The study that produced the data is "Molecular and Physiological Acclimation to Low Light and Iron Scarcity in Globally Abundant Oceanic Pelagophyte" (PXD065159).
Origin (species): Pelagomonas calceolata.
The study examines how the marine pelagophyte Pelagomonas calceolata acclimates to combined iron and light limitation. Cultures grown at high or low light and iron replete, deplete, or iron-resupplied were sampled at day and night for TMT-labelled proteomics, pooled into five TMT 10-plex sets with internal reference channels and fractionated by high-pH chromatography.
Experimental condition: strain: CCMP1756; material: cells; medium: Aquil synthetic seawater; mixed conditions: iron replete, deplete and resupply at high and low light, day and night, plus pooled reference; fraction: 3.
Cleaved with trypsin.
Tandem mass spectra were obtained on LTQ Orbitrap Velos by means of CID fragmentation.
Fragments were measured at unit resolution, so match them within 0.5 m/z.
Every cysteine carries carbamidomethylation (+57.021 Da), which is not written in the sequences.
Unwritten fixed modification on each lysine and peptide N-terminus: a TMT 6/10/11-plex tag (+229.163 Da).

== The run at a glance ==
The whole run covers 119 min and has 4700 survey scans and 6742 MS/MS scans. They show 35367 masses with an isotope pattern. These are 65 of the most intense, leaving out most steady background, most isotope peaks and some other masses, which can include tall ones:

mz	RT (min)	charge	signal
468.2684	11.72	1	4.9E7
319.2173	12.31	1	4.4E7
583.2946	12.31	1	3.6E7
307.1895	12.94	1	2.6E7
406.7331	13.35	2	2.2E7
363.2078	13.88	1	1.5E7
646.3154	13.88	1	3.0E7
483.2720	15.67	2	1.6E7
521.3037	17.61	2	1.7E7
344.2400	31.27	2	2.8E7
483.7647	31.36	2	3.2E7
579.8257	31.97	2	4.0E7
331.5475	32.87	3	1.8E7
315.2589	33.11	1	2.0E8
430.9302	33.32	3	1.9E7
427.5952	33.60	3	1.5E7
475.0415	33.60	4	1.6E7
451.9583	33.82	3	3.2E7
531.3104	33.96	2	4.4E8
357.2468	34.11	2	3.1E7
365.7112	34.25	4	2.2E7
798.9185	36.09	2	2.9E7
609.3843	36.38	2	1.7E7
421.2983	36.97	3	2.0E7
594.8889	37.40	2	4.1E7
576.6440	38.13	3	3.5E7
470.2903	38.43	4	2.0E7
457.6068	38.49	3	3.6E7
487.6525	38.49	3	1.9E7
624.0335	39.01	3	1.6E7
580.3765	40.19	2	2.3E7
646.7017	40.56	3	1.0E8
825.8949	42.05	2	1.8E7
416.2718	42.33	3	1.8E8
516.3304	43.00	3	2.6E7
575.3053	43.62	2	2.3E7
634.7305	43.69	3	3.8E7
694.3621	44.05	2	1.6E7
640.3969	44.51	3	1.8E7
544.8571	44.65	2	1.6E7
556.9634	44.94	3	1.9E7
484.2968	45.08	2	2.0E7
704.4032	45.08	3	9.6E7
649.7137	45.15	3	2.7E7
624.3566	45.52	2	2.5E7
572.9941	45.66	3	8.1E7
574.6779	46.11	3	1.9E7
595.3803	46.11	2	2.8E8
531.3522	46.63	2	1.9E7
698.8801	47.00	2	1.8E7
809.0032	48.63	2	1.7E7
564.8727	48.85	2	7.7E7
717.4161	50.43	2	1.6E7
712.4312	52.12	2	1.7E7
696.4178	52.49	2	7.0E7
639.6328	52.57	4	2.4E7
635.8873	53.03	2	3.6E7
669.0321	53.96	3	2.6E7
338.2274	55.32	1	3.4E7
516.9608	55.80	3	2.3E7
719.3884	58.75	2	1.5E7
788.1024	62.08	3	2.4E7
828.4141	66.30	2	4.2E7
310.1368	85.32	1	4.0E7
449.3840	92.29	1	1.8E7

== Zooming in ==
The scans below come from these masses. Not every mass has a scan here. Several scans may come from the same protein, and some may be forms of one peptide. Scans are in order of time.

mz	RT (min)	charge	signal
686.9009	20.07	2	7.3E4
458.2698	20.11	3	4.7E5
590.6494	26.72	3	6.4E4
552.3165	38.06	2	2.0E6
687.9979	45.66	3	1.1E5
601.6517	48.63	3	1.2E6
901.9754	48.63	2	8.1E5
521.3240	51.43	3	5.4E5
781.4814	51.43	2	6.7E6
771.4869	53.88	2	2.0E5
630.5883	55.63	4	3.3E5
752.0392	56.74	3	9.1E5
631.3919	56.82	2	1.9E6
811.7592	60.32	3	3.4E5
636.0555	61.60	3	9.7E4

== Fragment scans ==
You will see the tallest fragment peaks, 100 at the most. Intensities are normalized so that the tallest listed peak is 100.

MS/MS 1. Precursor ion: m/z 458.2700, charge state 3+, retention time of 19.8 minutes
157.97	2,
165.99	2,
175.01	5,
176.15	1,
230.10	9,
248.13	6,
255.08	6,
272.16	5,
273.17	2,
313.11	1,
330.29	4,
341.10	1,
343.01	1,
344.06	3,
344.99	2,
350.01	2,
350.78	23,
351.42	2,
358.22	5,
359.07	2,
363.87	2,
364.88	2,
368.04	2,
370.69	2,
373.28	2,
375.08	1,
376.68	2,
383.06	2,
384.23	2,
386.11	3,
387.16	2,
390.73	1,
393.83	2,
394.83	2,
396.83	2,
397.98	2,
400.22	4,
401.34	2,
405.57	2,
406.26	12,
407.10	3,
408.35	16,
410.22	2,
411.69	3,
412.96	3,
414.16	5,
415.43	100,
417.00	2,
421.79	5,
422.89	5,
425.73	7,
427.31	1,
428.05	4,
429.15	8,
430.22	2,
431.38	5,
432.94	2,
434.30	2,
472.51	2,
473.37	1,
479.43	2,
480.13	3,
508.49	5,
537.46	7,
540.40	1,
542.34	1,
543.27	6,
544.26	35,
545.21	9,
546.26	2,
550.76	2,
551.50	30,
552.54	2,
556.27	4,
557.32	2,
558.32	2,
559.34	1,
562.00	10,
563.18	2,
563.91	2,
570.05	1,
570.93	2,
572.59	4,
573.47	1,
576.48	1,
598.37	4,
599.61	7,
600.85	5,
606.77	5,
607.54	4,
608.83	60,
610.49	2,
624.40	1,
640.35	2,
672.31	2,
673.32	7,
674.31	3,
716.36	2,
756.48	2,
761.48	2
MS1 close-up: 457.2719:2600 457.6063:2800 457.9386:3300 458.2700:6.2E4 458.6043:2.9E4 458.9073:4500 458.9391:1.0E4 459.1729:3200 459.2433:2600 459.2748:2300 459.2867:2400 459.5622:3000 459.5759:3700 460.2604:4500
Assigned peaks:
175.01 y1
272.16 y2
350.78 y4++
415.43 y5++
358.22 b1
429.15 b2
544.26 b3
673.32 b4
551.50 b6++
255.08 y2-NH3
406.26 y5-H2O++
330.29 a1
359.07 b1 isotope
430.22 b2 isotope
545.21 b3 isotope
674.31 b4 isotope
Top hit: QADEAKPR - secure, 98%
Source protein: Small nuclear ribonucleoprotein Sm D3 (PECAL_4P09980, A0A8J2SMY3)

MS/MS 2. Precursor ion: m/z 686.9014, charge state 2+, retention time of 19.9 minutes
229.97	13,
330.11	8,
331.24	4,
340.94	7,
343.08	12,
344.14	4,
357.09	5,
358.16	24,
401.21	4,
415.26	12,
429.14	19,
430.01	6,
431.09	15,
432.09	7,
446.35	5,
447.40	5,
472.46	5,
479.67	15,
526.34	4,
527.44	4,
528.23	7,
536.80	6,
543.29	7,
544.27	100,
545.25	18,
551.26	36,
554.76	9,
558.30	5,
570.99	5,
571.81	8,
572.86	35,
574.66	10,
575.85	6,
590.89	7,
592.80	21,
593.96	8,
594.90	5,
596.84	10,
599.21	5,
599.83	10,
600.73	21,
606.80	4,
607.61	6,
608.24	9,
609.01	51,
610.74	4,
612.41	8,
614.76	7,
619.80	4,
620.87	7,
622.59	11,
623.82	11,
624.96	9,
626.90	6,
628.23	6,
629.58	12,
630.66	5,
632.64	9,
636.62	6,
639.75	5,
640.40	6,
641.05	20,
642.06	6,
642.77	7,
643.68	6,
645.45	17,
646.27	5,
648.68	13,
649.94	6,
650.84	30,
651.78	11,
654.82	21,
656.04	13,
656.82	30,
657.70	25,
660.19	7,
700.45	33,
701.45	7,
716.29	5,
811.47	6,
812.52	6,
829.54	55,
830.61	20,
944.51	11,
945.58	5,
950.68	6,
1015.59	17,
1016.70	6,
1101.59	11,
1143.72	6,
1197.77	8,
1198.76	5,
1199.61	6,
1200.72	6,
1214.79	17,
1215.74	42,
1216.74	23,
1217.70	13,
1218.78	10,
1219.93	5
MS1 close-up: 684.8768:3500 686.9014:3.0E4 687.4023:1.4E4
The same neutral mass as scan 1, in a different charge state and at about the same time. Shared peaks include that scan's b1, b2, b3, b6++ and y5++.
Assigned peaks:
700.45 y4
829.54 y5
415.26 y5++
944.51 y6
1015.59 y7
358.16 b1
429.14 b2
544.27 b3
1101.59 b6
551.26 b6++
599.83 b7++
612.41 y3-NH3
811.47 y5-H2O
526.34 b3-H2O
330.11 a1
401.21 a2
430.01 b2 isotope
545.25 b3 isotope
701.45 y4 isotope
830.61 y5 isotope
945.58 y6 isotope
1016.70 y7 isotope
Top hit: QADEAKPR - secure, 99%
Source protein: Small nuclear ribonucleoprotein Sm D3 (PECAL_4P09980, A0A8J2SMY3)

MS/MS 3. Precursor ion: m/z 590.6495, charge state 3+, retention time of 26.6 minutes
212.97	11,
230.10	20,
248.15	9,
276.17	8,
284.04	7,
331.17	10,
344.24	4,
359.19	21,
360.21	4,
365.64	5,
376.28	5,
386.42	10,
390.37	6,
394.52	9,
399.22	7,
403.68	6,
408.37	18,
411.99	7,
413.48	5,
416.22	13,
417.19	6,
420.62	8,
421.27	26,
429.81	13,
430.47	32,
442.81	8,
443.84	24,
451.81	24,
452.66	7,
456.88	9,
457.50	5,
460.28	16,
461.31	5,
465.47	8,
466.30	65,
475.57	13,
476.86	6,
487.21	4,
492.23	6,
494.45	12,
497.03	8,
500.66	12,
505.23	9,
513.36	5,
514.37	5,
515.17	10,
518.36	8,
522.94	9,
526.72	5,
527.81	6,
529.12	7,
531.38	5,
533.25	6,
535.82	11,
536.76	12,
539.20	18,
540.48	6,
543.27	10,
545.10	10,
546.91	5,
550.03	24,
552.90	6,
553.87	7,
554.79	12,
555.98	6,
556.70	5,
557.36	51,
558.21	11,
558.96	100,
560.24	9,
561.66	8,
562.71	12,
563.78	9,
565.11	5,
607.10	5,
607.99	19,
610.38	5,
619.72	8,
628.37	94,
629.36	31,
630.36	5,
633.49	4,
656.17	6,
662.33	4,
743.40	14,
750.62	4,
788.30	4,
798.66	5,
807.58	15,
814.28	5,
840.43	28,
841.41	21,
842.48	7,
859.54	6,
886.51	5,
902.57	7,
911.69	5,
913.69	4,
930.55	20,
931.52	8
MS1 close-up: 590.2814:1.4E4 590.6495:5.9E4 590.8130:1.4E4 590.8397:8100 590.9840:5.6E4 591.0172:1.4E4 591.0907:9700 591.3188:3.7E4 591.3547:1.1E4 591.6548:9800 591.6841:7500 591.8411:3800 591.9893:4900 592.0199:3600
Assigned peaks:
460.28 y4
557.36 y5
628.37 y6
743.40 y7
840.43 y8
386.42 b1
859.54 b6
430.47 b6++
930.55 b7
514.37 b8++
610.38 y6-H2O
461.31 y4 isotope
558.21 y5 isotope
629.36 y6 isotope
931.52 b7 isotope
Top hit: RPSSTTAPDAPPTSR - probable, 90%
Source protein: WW domain-containing protein (PECAL_6P11600, A0A8J2X4V2)

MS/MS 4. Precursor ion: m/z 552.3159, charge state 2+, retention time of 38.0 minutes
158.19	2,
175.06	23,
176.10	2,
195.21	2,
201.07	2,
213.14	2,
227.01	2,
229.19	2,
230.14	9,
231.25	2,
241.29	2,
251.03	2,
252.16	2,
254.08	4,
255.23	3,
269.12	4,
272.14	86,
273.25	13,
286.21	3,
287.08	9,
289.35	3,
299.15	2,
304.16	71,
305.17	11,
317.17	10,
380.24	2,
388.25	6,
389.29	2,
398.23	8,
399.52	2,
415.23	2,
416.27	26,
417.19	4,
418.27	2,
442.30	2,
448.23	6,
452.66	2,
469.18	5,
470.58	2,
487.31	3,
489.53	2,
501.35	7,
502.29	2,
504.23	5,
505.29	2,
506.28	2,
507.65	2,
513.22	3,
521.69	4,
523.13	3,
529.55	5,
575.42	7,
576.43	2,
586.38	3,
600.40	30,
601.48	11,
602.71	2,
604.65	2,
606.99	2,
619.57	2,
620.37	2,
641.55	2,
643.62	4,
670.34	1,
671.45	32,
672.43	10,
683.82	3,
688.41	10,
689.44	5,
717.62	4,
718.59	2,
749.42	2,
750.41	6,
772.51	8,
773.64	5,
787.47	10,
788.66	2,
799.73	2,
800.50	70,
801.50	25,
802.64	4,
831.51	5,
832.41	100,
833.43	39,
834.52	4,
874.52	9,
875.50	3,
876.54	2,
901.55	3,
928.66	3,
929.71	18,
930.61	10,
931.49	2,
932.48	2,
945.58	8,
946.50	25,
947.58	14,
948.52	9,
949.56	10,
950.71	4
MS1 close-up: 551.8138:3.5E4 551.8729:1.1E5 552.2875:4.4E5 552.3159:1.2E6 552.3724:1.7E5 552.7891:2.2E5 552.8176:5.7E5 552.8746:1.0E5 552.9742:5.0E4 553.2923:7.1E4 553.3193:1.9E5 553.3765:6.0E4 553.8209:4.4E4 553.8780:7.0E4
Assigned peaks:
175.06 y1
304.16 y2
504.23 y4
688.41 y6
787.47 y7
317.17 b1
416.27 b2
600.40 b4
671.45 b5
800.50 b6
286.21 y2-H2O
287.08 y2-NH3
415.23 y3-H2O
487.31 y4-NH3
398.23 b2-H2O
388.25 a2
501.35 a3
772.51 a6
901.55 a7
417.19 b2 isotope
505.29 y4 isotope
601.48 b4 isotope
672.43 b5 isotope
689.44 y6 isotope
788.66 y7 isotope
801.50 b6 isotope
Top hit: SVLAAEER - secure, 99%
Source protein: Thioredoxin domain-containing protein (PECAL_4P26310, A0A8J2SRH4)

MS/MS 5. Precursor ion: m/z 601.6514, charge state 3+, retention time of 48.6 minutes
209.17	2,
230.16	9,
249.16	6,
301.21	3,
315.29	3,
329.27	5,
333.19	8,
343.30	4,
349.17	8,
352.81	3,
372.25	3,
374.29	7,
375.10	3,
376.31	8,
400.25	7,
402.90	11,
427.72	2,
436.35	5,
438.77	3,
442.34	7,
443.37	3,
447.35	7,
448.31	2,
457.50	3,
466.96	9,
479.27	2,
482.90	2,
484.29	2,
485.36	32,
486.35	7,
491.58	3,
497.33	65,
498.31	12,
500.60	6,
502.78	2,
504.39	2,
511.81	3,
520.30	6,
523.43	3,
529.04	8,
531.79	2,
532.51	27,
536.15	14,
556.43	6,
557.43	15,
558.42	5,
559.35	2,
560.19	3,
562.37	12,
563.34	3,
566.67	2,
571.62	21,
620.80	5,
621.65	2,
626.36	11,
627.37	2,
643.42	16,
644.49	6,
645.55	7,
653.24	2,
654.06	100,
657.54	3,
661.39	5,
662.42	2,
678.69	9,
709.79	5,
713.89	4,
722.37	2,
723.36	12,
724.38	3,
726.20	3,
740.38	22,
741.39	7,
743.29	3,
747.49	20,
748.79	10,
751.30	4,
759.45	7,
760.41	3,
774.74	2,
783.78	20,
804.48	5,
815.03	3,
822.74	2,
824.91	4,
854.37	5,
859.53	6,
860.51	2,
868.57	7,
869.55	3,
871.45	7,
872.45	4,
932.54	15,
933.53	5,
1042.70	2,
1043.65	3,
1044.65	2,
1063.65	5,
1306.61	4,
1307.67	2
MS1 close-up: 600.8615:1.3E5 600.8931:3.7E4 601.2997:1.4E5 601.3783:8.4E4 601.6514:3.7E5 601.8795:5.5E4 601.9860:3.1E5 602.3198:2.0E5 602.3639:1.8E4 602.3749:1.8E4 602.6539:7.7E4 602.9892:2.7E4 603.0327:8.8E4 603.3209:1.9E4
Assigned peaks:
400.25 y4
497.33 y5
626.36 y6
740.38 y7
871.45 y8
436.35 y8++
529.04 y10++
301.21 b1
372.25 b2
485.36 b3
747.49 b5
804.48 b6
402.90 b6++
932.54 b7
466.96 b7++
1063.65 b8
532.51 b8++
1306.61 b10
654.06 b10++
479.27 y5-H2O
723.36 y7-NH3
486.35 b3 isotope
498.31 y5 isotope
627.37 y6 isotope
724.38 y7-NH3 isotope
741.39 y7 isotope
872.45 y8 isotope
933.53 b7 isotope
1307.67 b10 isotope
Top hit: AALVYGQMNEPPGAR - secure, 99%
Source protein: ATP synthase subunit beta (PECAL_5P13680, A0A8J2STP4)

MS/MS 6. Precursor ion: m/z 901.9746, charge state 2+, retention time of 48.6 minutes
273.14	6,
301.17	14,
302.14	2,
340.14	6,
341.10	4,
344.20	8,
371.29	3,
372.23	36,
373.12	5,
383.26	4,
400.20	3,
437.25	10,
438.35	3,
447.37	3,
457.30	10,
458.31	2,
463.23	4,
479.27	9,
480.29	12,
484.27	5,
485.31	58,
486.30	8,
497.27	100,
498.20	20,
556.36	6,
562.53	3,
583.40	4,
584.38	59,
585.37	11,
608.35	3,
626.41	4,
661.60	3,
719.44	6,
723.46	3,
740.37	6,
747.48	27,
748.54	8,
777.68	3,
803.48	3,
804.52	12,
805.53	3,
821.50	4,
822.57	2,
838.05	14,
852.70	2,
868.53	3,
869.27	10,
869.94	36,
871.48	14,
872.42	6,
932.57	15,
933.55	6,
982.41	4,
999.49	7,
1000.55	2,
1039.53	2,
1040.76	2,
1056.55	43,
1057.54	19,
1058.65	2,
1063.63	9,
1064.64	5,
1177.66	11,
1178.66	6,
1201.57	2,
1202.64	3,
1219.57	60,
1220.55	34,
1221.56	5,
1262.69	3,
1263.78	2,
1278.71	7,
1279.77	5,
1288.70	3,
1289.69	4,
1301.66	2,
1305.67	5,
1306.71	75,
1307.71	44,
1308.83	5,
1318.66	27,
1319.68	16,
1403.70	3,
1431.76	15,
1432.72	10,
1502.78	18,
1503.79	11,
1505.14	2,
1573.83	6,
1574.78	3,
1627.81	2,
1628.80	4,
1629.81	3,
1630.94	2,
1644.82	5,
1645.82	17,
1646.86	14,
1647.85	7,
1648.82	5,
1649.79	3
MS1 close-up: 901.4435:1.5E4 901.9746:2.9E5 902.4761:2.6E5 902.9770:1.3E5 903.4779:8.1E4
The same neutral mass as scan 5, in a different charge state and at about the same time. The peaks in common include that scan's b7, b8, b10, y4, y5, y6, y7 and y8.
Assigned peaks:
400.20 y4
497.27 y5
626.41 y6
740.37 y7
871.48 y8
999.49 y9
1056.55 y10
1219.57 y11
1318.66 y12
1431.76 y13
1502.78 y14
301.17 b1
372.23 b2
485.31 b3
584.38 b4
747.48 b5
804.52 b6
932.57 b7
1063.63 b8
1177.66 b9
1306.71 b10
1403.70 b11
1628.80 b14
383.26 y4-NH3
479.27 y5-H2O
480.29 y5-NH3
608.35 y6-H2O
723.46 y7-NH3
982.41 y9-NH3
1039.53 y10-NH3
1201.57 y11-H2O
1202.64 y11-NH3
1301.66 y12-NH3
1288.70 b10-H2O
1289.69 b10-NH3
273.14 a1
344.20 a2
457.30 a3
556.36 a4
719.44 a5
1278.71 a10
373.12 b2 isotope
486.30 b3 isotope
498.20 y5 isotope
585.37 b4 isotope
748.54 b5 isotope
805.53 b6 isotope
872.42 y8 isotope
933.55 b7 isotope
1000.55 y9 isotope
1057.54 y10 isotope
1064.64 b8 isotope
1178.66 b9 isotope
1220.55 y11 isotope
1307.71 b10 isotope
1319.68 y12 isotope
1432.72 y13 isotope
1503.79 y14 isotope
1629.81 b14 isotope
Top hit: AALVYGQMNEPPGAR - secure, 99%
Source protein: ATP synthase subunit beta (PECAL_5P13680, A0A8J2STP4)

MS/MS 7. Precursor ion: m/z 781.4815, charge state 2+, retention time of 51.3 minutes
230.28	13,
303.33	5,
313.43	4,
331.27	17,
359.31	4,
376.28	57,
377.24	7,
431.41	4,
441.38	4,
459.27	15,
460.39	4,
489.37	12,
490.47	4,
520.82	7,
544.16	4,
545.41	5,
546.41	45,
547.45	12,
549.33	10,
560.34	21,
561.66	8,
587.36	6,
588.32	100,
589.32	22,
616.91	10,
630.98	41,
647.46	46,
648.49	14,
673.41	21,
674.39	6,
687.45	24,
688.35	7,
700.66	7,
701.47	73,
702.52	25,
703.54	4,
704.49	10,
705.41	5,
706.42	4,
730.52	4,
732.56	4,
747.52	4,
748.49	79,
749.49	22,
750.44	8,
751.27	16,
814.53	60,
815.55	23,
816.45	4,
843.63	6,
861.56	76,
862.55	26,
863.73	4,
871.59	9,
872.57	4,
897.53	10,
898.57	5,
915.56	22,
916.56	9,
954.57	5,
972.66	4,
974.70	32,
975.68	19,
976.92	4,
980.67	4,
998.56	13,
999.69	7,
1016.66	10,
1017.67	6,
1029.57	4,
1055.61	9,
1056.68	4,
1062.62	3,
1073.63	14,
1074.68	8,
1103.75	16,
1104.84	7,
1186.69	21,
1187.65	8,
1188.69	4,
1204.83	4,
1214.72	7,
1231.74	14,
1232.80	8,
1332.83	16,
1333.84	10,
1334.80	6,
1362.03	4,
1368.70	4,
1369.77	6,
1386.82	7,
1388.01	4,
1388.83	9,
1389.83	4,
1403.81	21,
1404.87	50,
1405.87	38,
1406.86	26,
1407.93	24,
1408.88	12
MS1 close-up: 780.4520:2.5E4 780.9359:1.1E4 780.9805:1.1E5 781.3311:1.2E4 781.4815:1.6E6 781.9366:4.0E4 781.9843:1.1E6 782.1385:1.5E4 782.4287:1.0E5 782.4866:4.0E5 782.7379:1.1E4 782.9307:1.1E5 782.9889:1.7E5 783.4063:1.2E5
Assigned peaks:
376.28 y1
489.37 y2
546.41 y3
647.46 y4
748.49 y5
861.56 y6
974.70 y7
1103.75 y8
1231.74 y9
331.27 b1
459.27 b2
588.32 b3
701.47 b4
814.53 b5
915.56 b6
1016.66 b7
1073.63 b8
1186.69 b9
359.31 y1-NH3
730.52 y5-H2O
843.63 y6-H2O
1214.72 y9-NH3
441.38 b2-H2O
897.53 b6-H2O
998.56 b7-H2O
1055.61 b8-H2O
303.33 a1
560.34 a3
673.41 a4
377.24 y1 isotope
460.39 b2 isotope
490.47 y2 isotope
547.45 y3 isotope
589.32 b3 isotope
648.49 y4 isotope
702.52 b4 isotope
749.49 y5 isotope
815.55 b5 isotope
862.55 y6 isotope
916.56 b6 isotope
975.68 y7 isotope
1017.67 b7 isotope
1074.68 b8 isotope
1104.84 y8 isotope
1187.65 b9 isotope
1232.80 y9 isotope
Top hit: TQEILTTGIK - secure, 99%
Source protein: ATP synthase subunit beta (PECAL_5P13680, A0A8J2STP4)

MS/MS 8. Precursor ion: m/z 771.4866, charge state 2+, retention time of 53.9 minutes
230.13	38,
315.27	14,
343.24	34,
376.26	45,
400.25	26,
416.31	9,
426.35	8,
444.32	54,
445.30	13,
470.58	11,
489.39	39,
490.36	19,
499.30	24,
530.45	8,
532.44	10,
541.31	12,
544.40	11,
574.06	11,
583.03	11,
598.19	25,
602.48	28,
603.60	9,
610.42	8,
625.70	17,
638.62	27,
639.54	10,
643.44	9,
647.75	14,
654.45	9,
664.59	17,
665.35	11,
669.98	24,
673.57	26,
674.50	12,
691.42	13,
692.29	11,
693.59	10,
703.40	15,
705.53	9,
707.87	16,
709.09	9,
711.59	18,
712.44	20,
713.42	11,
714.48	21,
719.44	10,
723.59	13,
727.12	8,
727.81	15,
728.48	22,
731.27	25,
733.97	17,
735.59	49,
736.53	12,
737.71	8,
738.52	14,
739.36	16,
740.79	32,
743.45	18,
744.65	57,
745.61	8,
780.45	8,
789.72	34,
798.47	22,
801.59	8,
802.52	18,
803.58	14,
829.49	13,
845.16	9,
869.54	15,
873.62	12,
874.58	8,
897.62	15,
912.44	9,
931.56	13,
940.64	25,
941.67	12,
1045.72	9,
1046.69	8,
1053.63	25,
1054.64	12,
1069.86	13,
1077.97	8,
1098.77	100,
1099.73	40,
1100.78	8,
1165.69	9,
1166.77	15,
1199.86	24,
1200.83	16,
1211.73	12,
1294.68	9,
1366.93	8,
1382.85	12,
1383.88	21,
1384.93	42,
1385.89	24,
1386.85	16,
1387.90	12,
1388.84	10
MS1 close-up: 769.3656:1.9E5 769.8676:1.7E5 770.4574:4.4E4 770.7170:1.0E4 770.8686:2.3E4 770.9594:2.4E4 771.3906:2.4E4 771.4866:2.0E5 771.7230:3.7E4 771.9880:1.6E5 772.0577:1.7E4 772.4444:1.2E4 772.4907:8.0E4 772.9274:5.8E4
Assigned peaks:
376.26 y1
489.39 y2
602.48 y3
673.57 y4
744.65 y5
873.62 y6
1098.77 y8
1199.86 y9
343.24 b1
444.32 b2
541.31 b3
798.47 b5
869.54 b6
940.64 b7
1053.63 b8
1166.77 b9
426.35 b2-H2O
780.45 b5-H2O
315.27 a1
416.31 a2
445.30 b2 isotope
603.60 y3 isotope
674.50 y4 isotope
745.61 y5 isotope
874.58 y6 isotope
941.67 b7 isotope
1054.64 b8 isotope
1099.73 y8 isotope
1200.83 y9 isotope
Top hit: LTPQEAAIIK - secure, 99%
Source protein: OBG-type G domain-containing protein (PCAL00307_LOCUS11150, A0A7S4E7K3)

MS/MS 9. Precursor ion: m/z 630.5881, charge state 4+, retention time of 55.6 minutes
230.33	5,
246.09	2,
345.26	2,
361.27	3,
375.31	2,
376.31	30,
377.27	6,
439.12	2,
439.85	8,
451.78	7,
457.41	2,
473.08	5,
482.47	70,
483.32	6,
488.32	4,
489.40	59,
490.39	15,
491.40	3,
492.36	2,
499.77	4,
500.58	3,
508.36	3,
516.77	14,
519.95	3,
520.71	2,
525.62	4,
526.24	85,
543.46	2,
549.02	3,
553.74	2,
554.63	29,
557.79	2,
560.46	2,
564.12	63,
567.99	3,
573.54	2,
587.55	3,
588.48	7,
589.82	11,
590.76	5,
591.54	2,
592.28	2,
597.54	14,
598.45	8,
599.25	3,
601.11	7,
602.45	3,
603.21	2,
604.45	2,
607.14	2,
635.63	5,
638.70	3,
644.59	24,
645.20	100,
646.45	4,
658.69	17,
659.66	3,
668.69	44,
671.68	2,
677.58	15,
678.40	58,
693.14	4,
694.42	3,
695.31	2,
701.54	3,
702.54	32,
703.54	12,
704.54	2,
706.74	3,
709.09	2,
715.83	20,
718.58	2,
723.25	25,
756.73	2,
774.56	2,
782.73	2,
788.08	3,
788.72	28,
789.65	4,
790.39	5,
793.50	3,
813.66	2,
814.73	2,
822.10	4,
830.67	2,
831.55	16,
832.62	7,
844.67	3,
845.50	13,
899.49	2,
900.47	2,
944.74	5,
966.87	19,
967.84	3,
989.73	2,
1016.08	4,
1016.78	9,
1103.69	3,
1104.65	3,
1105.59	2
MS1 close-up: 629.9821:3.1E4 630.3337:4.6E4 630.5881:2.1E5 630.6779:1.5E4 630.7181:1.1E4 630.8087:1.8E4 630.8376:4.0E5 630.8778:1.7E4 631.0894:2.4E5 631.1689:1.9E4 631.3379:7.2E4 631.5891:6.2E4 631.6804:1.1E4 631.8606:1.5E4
Assigned peaks:
376.31 y1
489.40 y2
702.54 y5
831.55 y6
678.40 y16+++
589.82 b8++
658.69 b9++
723.25 b10++
482.47 b10+++
788.72 b11++
526.24 b11+++
966.87 b15++
1016.08 b16++
377.27 y1 isotope
490.39 y2 isotope
703.54 y5 isotope
832.62 y6 isotope
Top hit: TREGNDLYHEMIEGGVIK - secure, 99%
Source protein: ATP synthase subunit beta (PECAL_5P13680, A0A8J2STP4)

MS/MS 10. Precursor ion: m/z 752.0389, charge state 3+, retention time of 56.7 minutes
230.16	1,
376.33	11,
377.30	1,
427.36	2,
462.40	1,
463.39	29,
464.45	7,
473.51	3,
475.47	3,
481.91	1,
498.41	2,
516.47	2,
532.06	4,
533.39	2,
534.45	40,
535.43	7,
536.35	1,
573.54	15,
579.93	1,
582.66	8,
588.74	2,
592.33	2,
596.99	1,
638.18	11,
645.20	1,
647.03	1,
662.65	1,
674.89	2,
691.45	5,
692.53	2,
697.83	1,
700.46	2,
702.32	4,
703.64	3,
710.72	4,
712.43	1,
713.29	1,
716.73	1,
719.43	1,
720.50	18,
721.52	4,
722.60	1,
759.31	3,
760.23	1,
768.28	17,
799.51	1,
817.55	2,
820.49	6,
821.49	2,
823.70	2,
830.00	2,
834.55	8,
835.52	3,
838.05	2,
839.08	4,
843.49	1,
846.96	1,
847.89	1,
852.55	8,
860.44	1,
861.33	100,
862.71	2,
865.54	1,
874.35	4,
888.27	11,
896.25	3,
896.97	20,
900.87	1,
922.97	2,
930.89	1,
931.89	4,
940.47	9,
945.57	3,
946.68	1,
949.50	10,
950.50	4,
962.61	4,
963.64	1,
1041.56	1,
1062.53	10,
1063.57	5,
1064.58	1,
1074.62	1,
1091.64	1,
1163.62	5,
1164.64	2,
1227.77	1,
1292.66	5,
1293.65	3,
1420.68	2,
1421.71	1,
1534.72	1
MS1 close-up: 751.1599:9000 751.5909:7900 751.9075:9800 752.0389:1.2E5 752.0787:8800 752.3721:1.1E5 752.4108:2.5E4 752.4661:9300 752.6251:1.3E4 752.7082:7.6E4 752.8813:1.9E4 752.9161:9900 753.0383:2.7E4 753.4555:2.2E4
Assigned peaks:
376.33 y1
463.39 y2
534.45 y3
720.50 y4
834.55 y5
962.61 y6
1091.64 y7
592.33 b3
691.45 b4
820.49 b5
949.50 b6
1062.53 b7
532.06 b7++
1163.62 b8
582.66 b8++
1292.66 b9
1420.68 b10
1534.72 b11
768.28 b11++
861.33 b12++
516.47 y3-H2O
817.55 y5-NH3
945.57 y6-NH3
573.54 b8-H2O++
638.18 b9-H2O++
377.30 y1 isotope
464.45 y2 isotope
535.43 y3 isotope
692.53 b4 isotope
721.52 y4 isotope
821.49 b5 isotope
835.52 y5 isotope
946.68 y6-NH3 isotope
950.50 b6 isotope
963.64 y6 isotope
1063.57 b7 isotope
1164.64 b8 isotope
1293.65 b9 isotope
1421.71 b10 isotope
Top hit: SCDVEELTEQNWASK - secure, 99%
Source protein: Thioredoxin domain-containing protein (PECAL_4P26310, A0A8J2SRH4)

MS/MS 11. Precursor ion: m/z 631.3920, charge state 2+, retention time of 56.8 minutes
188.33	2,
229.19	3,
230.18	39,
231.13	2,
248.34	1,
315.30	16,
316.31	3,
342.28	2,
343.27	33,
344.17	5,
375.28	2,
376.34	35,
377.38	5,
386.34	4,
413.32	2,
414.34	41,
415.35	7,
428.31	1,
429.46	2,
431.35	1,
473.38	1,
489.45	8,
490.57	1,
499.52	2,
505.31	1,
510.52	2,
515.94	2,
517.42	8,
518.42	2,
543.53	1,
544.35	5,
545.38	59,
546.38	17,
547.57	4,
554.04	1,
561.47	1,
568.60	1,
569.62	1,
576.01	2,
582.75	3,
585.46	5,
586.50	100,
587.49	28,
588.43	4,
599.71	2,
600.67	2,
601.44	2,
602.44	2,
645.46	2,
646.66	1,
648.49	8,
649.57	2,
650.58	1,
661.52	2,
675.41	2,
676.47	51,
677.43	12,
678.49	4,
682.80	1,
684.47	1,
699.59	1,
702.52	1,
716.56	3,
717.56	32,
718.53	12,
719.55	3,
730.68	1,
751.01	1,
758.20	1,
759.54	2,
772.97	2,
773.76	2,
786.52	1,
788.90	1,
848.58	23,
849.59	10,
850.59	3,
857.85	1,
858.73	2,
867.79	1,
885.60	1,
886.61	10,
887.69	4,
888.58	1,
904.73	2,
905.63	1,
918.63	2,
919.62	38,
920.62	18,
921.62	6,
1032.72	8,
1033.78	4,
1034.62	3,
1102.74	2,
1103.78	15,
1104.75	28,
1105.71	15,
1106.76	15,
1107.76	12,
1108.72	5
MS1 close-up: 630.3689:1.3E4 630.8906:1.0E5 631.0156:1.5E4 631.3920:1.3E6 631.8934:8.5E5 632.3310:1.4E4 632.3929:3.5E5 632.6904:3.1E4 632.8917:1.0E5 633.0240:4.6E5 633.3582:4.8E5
Assigned peaks:
376.34 y1
489.45 y2
586.50 y3
717.56 y4
848.58 y5
919.62 y6
343.27 b1
414.34 b2
545.38 b3
676.47 b4
886.61 b6
315.30 a1
386.34 a2
517.42 a3
648.49 a4
377.38 y1 isotope
415.35 b2 isotope
490.57 y2 isotope
546.38 b3 isotope
587.49 y3 isotope
677.43 b4 isotope
718.53 y4 isotope
849.59 y5 isotope
887.69 b6 isotope
920.62 y6 isotope
Top hit: IAMMPIK - secure, 99%
Source protein: Photosystem I P700 apoprotein (psaA, G9BYV1)

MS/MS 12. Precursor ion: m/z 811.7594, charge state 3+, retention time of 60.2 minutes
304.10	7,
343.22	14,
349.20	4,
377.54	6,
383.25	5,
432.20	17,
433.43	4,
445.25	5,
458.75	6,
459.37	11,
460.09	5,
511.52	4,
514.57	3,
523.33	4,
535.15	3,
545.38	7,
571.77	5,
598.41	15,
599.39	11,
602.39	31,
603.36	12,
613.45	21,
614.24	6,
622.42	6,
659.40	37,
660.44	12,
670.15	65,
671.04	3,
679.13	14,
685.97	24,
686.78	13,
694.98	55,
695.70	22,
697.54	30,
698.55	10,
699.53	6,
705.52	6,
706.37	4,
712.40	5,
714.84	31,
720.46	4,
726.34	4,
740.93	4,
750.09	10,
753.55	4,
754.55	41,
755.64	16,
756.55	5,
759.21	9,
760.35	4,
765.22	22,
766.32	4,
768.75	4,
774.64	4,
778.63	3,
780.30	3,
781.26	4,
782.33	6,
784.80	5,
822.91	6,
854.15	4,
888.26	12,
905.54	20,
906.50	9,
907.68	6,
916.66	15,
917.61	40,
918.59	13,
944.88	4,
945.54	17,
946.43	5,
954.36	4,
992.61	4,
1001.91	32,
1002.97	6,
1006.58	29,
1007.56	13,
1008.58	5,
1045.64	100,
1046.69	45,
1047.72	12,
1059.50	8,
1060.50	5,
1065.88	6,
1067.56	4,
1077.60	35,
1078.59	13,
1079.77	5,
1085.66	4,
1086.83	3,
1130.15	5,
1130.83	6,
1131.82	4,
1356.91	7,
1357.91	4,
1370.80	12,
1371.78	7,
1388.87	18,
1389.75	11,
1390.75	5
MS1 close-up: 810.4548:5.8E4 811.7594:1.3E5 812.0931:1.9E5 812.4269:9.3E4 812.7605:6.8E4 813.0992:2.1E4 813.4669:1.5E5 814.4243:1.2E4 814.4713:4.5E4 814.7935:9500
Assigned peaks:
432.20 y3
545.38 y4
602.39 y5
659.40 y6
905.54 y8
1006.58 y9
1077.60 y10
1388.87 y13
694.98 y13++
759.21 y14++
343.22 b1
598.41 b4
697.54 b5
754.55 b6
917.61 b7
459.37 b7++
1045.64 b8
622.42 b10++
1356.91 b11
679.13 b11++
714.84 b12++
765.22 b13++
888.26 b15++
916.66 b16++
1001.91 b18++
1130.15 b20++
685.97 y13-H2O++
750.09 y14-H2O++
613.45 b10-H2O++
670.15 b11-H2O++
603.36 y5 isotope
660.44 y6 isotope
698.55 b5 isotope
755.64 b6 isotope
906.50 y8 isotope
1007.56 y9 isotope
1046.69 b8 isotope
1078.59 y10 isotope
1357.91 b11 isotope
1389.75 y13 isotope
Top hit: IPSAVGYQPTLATDMGGLQER - secure, 99%
Source protein: ATP synthase subunit beta (PECAL_5P13680, A0A8J2STP4)

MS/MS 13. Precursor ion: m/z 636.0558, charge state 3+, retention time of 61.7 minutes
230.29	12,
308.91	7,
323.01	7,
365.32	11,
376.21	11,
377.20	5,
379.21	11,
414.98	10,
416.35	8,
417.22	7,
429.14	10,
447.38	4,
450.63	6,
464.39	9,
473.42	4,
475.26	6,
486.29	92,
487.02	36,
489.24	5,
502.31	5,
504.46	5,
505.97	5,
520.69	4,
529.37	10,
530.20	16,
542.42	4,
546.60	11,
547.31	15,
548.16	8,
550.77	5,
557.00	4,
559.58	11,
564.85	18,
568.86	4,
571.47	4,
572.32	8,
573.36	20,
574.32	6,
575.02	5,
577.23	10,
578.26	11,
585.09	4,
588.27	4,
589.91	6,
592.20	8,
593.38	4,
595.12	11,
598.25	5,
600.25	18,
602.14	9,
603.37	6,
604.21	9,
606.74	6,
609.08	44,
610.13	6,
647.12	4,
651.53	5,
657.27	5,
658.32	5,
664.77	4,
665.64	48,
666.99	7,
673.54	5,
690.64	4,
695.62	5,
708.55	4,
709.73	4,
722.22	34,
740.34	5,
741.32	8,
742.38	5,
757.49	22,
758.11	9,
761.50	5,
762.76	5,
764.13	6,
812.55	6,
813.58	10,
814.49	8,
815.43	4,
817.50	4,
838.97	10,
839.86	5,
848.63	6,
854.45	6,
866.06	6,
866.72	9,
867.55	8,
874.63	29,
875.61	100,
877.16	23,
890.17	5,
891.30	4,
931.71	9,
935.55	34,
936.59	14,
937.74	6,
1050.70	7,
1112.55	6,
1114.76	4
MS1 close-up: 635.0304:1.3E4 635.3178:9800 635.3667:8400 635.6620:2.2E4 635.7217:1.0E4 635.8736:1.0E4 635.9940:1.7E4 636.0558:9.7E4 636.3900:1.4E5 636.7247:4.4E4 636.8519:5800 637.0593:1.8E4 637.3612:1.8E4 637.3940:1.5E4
Assigned peaks:
464.39 y4
577.23 y5
761.50 y7
848.63 y8
935.55 y9
1050.70 y10
379.21 b3++
429.14 b4++
486.29 b5++
530.20 b6++
573.36 b7++
609.08 b8++
665.64 b9++
722.22 b10++
866.72 b13++
376.21 y3-NH3
757.49 b3 or b11++
936.59 y9 isotope
Top hit: GKLVDSSALLAFAR - secure, 99%
Source protein: Thioredoxin domain-containing protein (PECAL_4P26310, A0A8J2SRH4)

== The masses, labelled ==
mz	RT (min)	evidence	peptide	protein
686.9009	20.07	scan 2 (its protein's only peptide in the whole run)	QADEAKPR	Small nuclear ribonucleoprotein Sm D3 (A0A8J2SMY3) (rests on one peptide)
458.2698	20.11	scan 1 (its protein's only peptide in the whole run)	QADEAKPR	Small nuclear ribonucleoprotein Sm D3 (A0A8J2SMY3) (rests on one peptide)
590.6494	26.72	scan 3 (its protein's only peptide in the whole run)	RPSSTTAPDAPPTSR	WW domain-containing protein (A0A8J2X4V2) (rests on one peptide)
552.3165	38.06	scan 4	SVLAAEER	Thioredoxin domain-containing protein (A0A8J2SRH4)
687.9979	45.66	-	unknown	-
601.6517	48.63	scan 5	AALVYGQMNEPPGAR	ATP synthase subunit beta (A0A8J2STP4)
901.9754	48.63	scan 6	AALVYGQMNEPPGAR	ATP synthase subunit beta (A0A8J2STP4)
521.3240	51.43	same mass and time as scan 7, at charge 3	TQEILTTGIK	ATP synthase subunit beta (A0A8J2STP4)
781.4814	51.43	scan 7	TQEILTTGIK	ATP synthase subunit beta (A0A8J2STP4)
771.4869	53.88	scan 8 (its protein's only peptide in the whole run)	LTPQEAAIIK	OBG-type G domain-containing protein (A0A7S4E7K3) (rests on one peptide)
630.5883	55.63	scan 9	TREGNDLYHEMIEGGVIK	ATP synthase subunit beta (A0A8J2STP4)
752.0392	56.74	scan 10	SCDVEELTEQNWASK	Thioredoxin domain-containing protein (A0A8J2SRH4)
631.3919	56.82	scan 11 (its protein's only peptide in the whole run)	IAMMPIK	psaA (rests on one peptide)
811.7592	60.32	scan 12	IPSAVGYQPTLATDMGGLQER	ATP synthase subunit beta (A0A8J2STP4)
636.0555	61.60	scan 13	GKLVDSSALLAFAR	Thioredoxin domain-containing protein (A0A8J2SRH4)

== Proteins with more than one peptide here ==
- Scans 4, 10 and 13: 3 peptides of Thioredoxin domain-containing protein (PECAL_4P26310, A0A8J2SRH4). These scans cover residues 28-42, 302-315 and 337-344 of its 487 residues.
- Scans 5, 6, 7, 9 and 12: 4 peptides of ATP synthase subunit beta (PECAL_5P13680, A0A8J2STP4). These scans cover residues 143-152, 204-221, 233-247 and 293-313 of its 491 residues.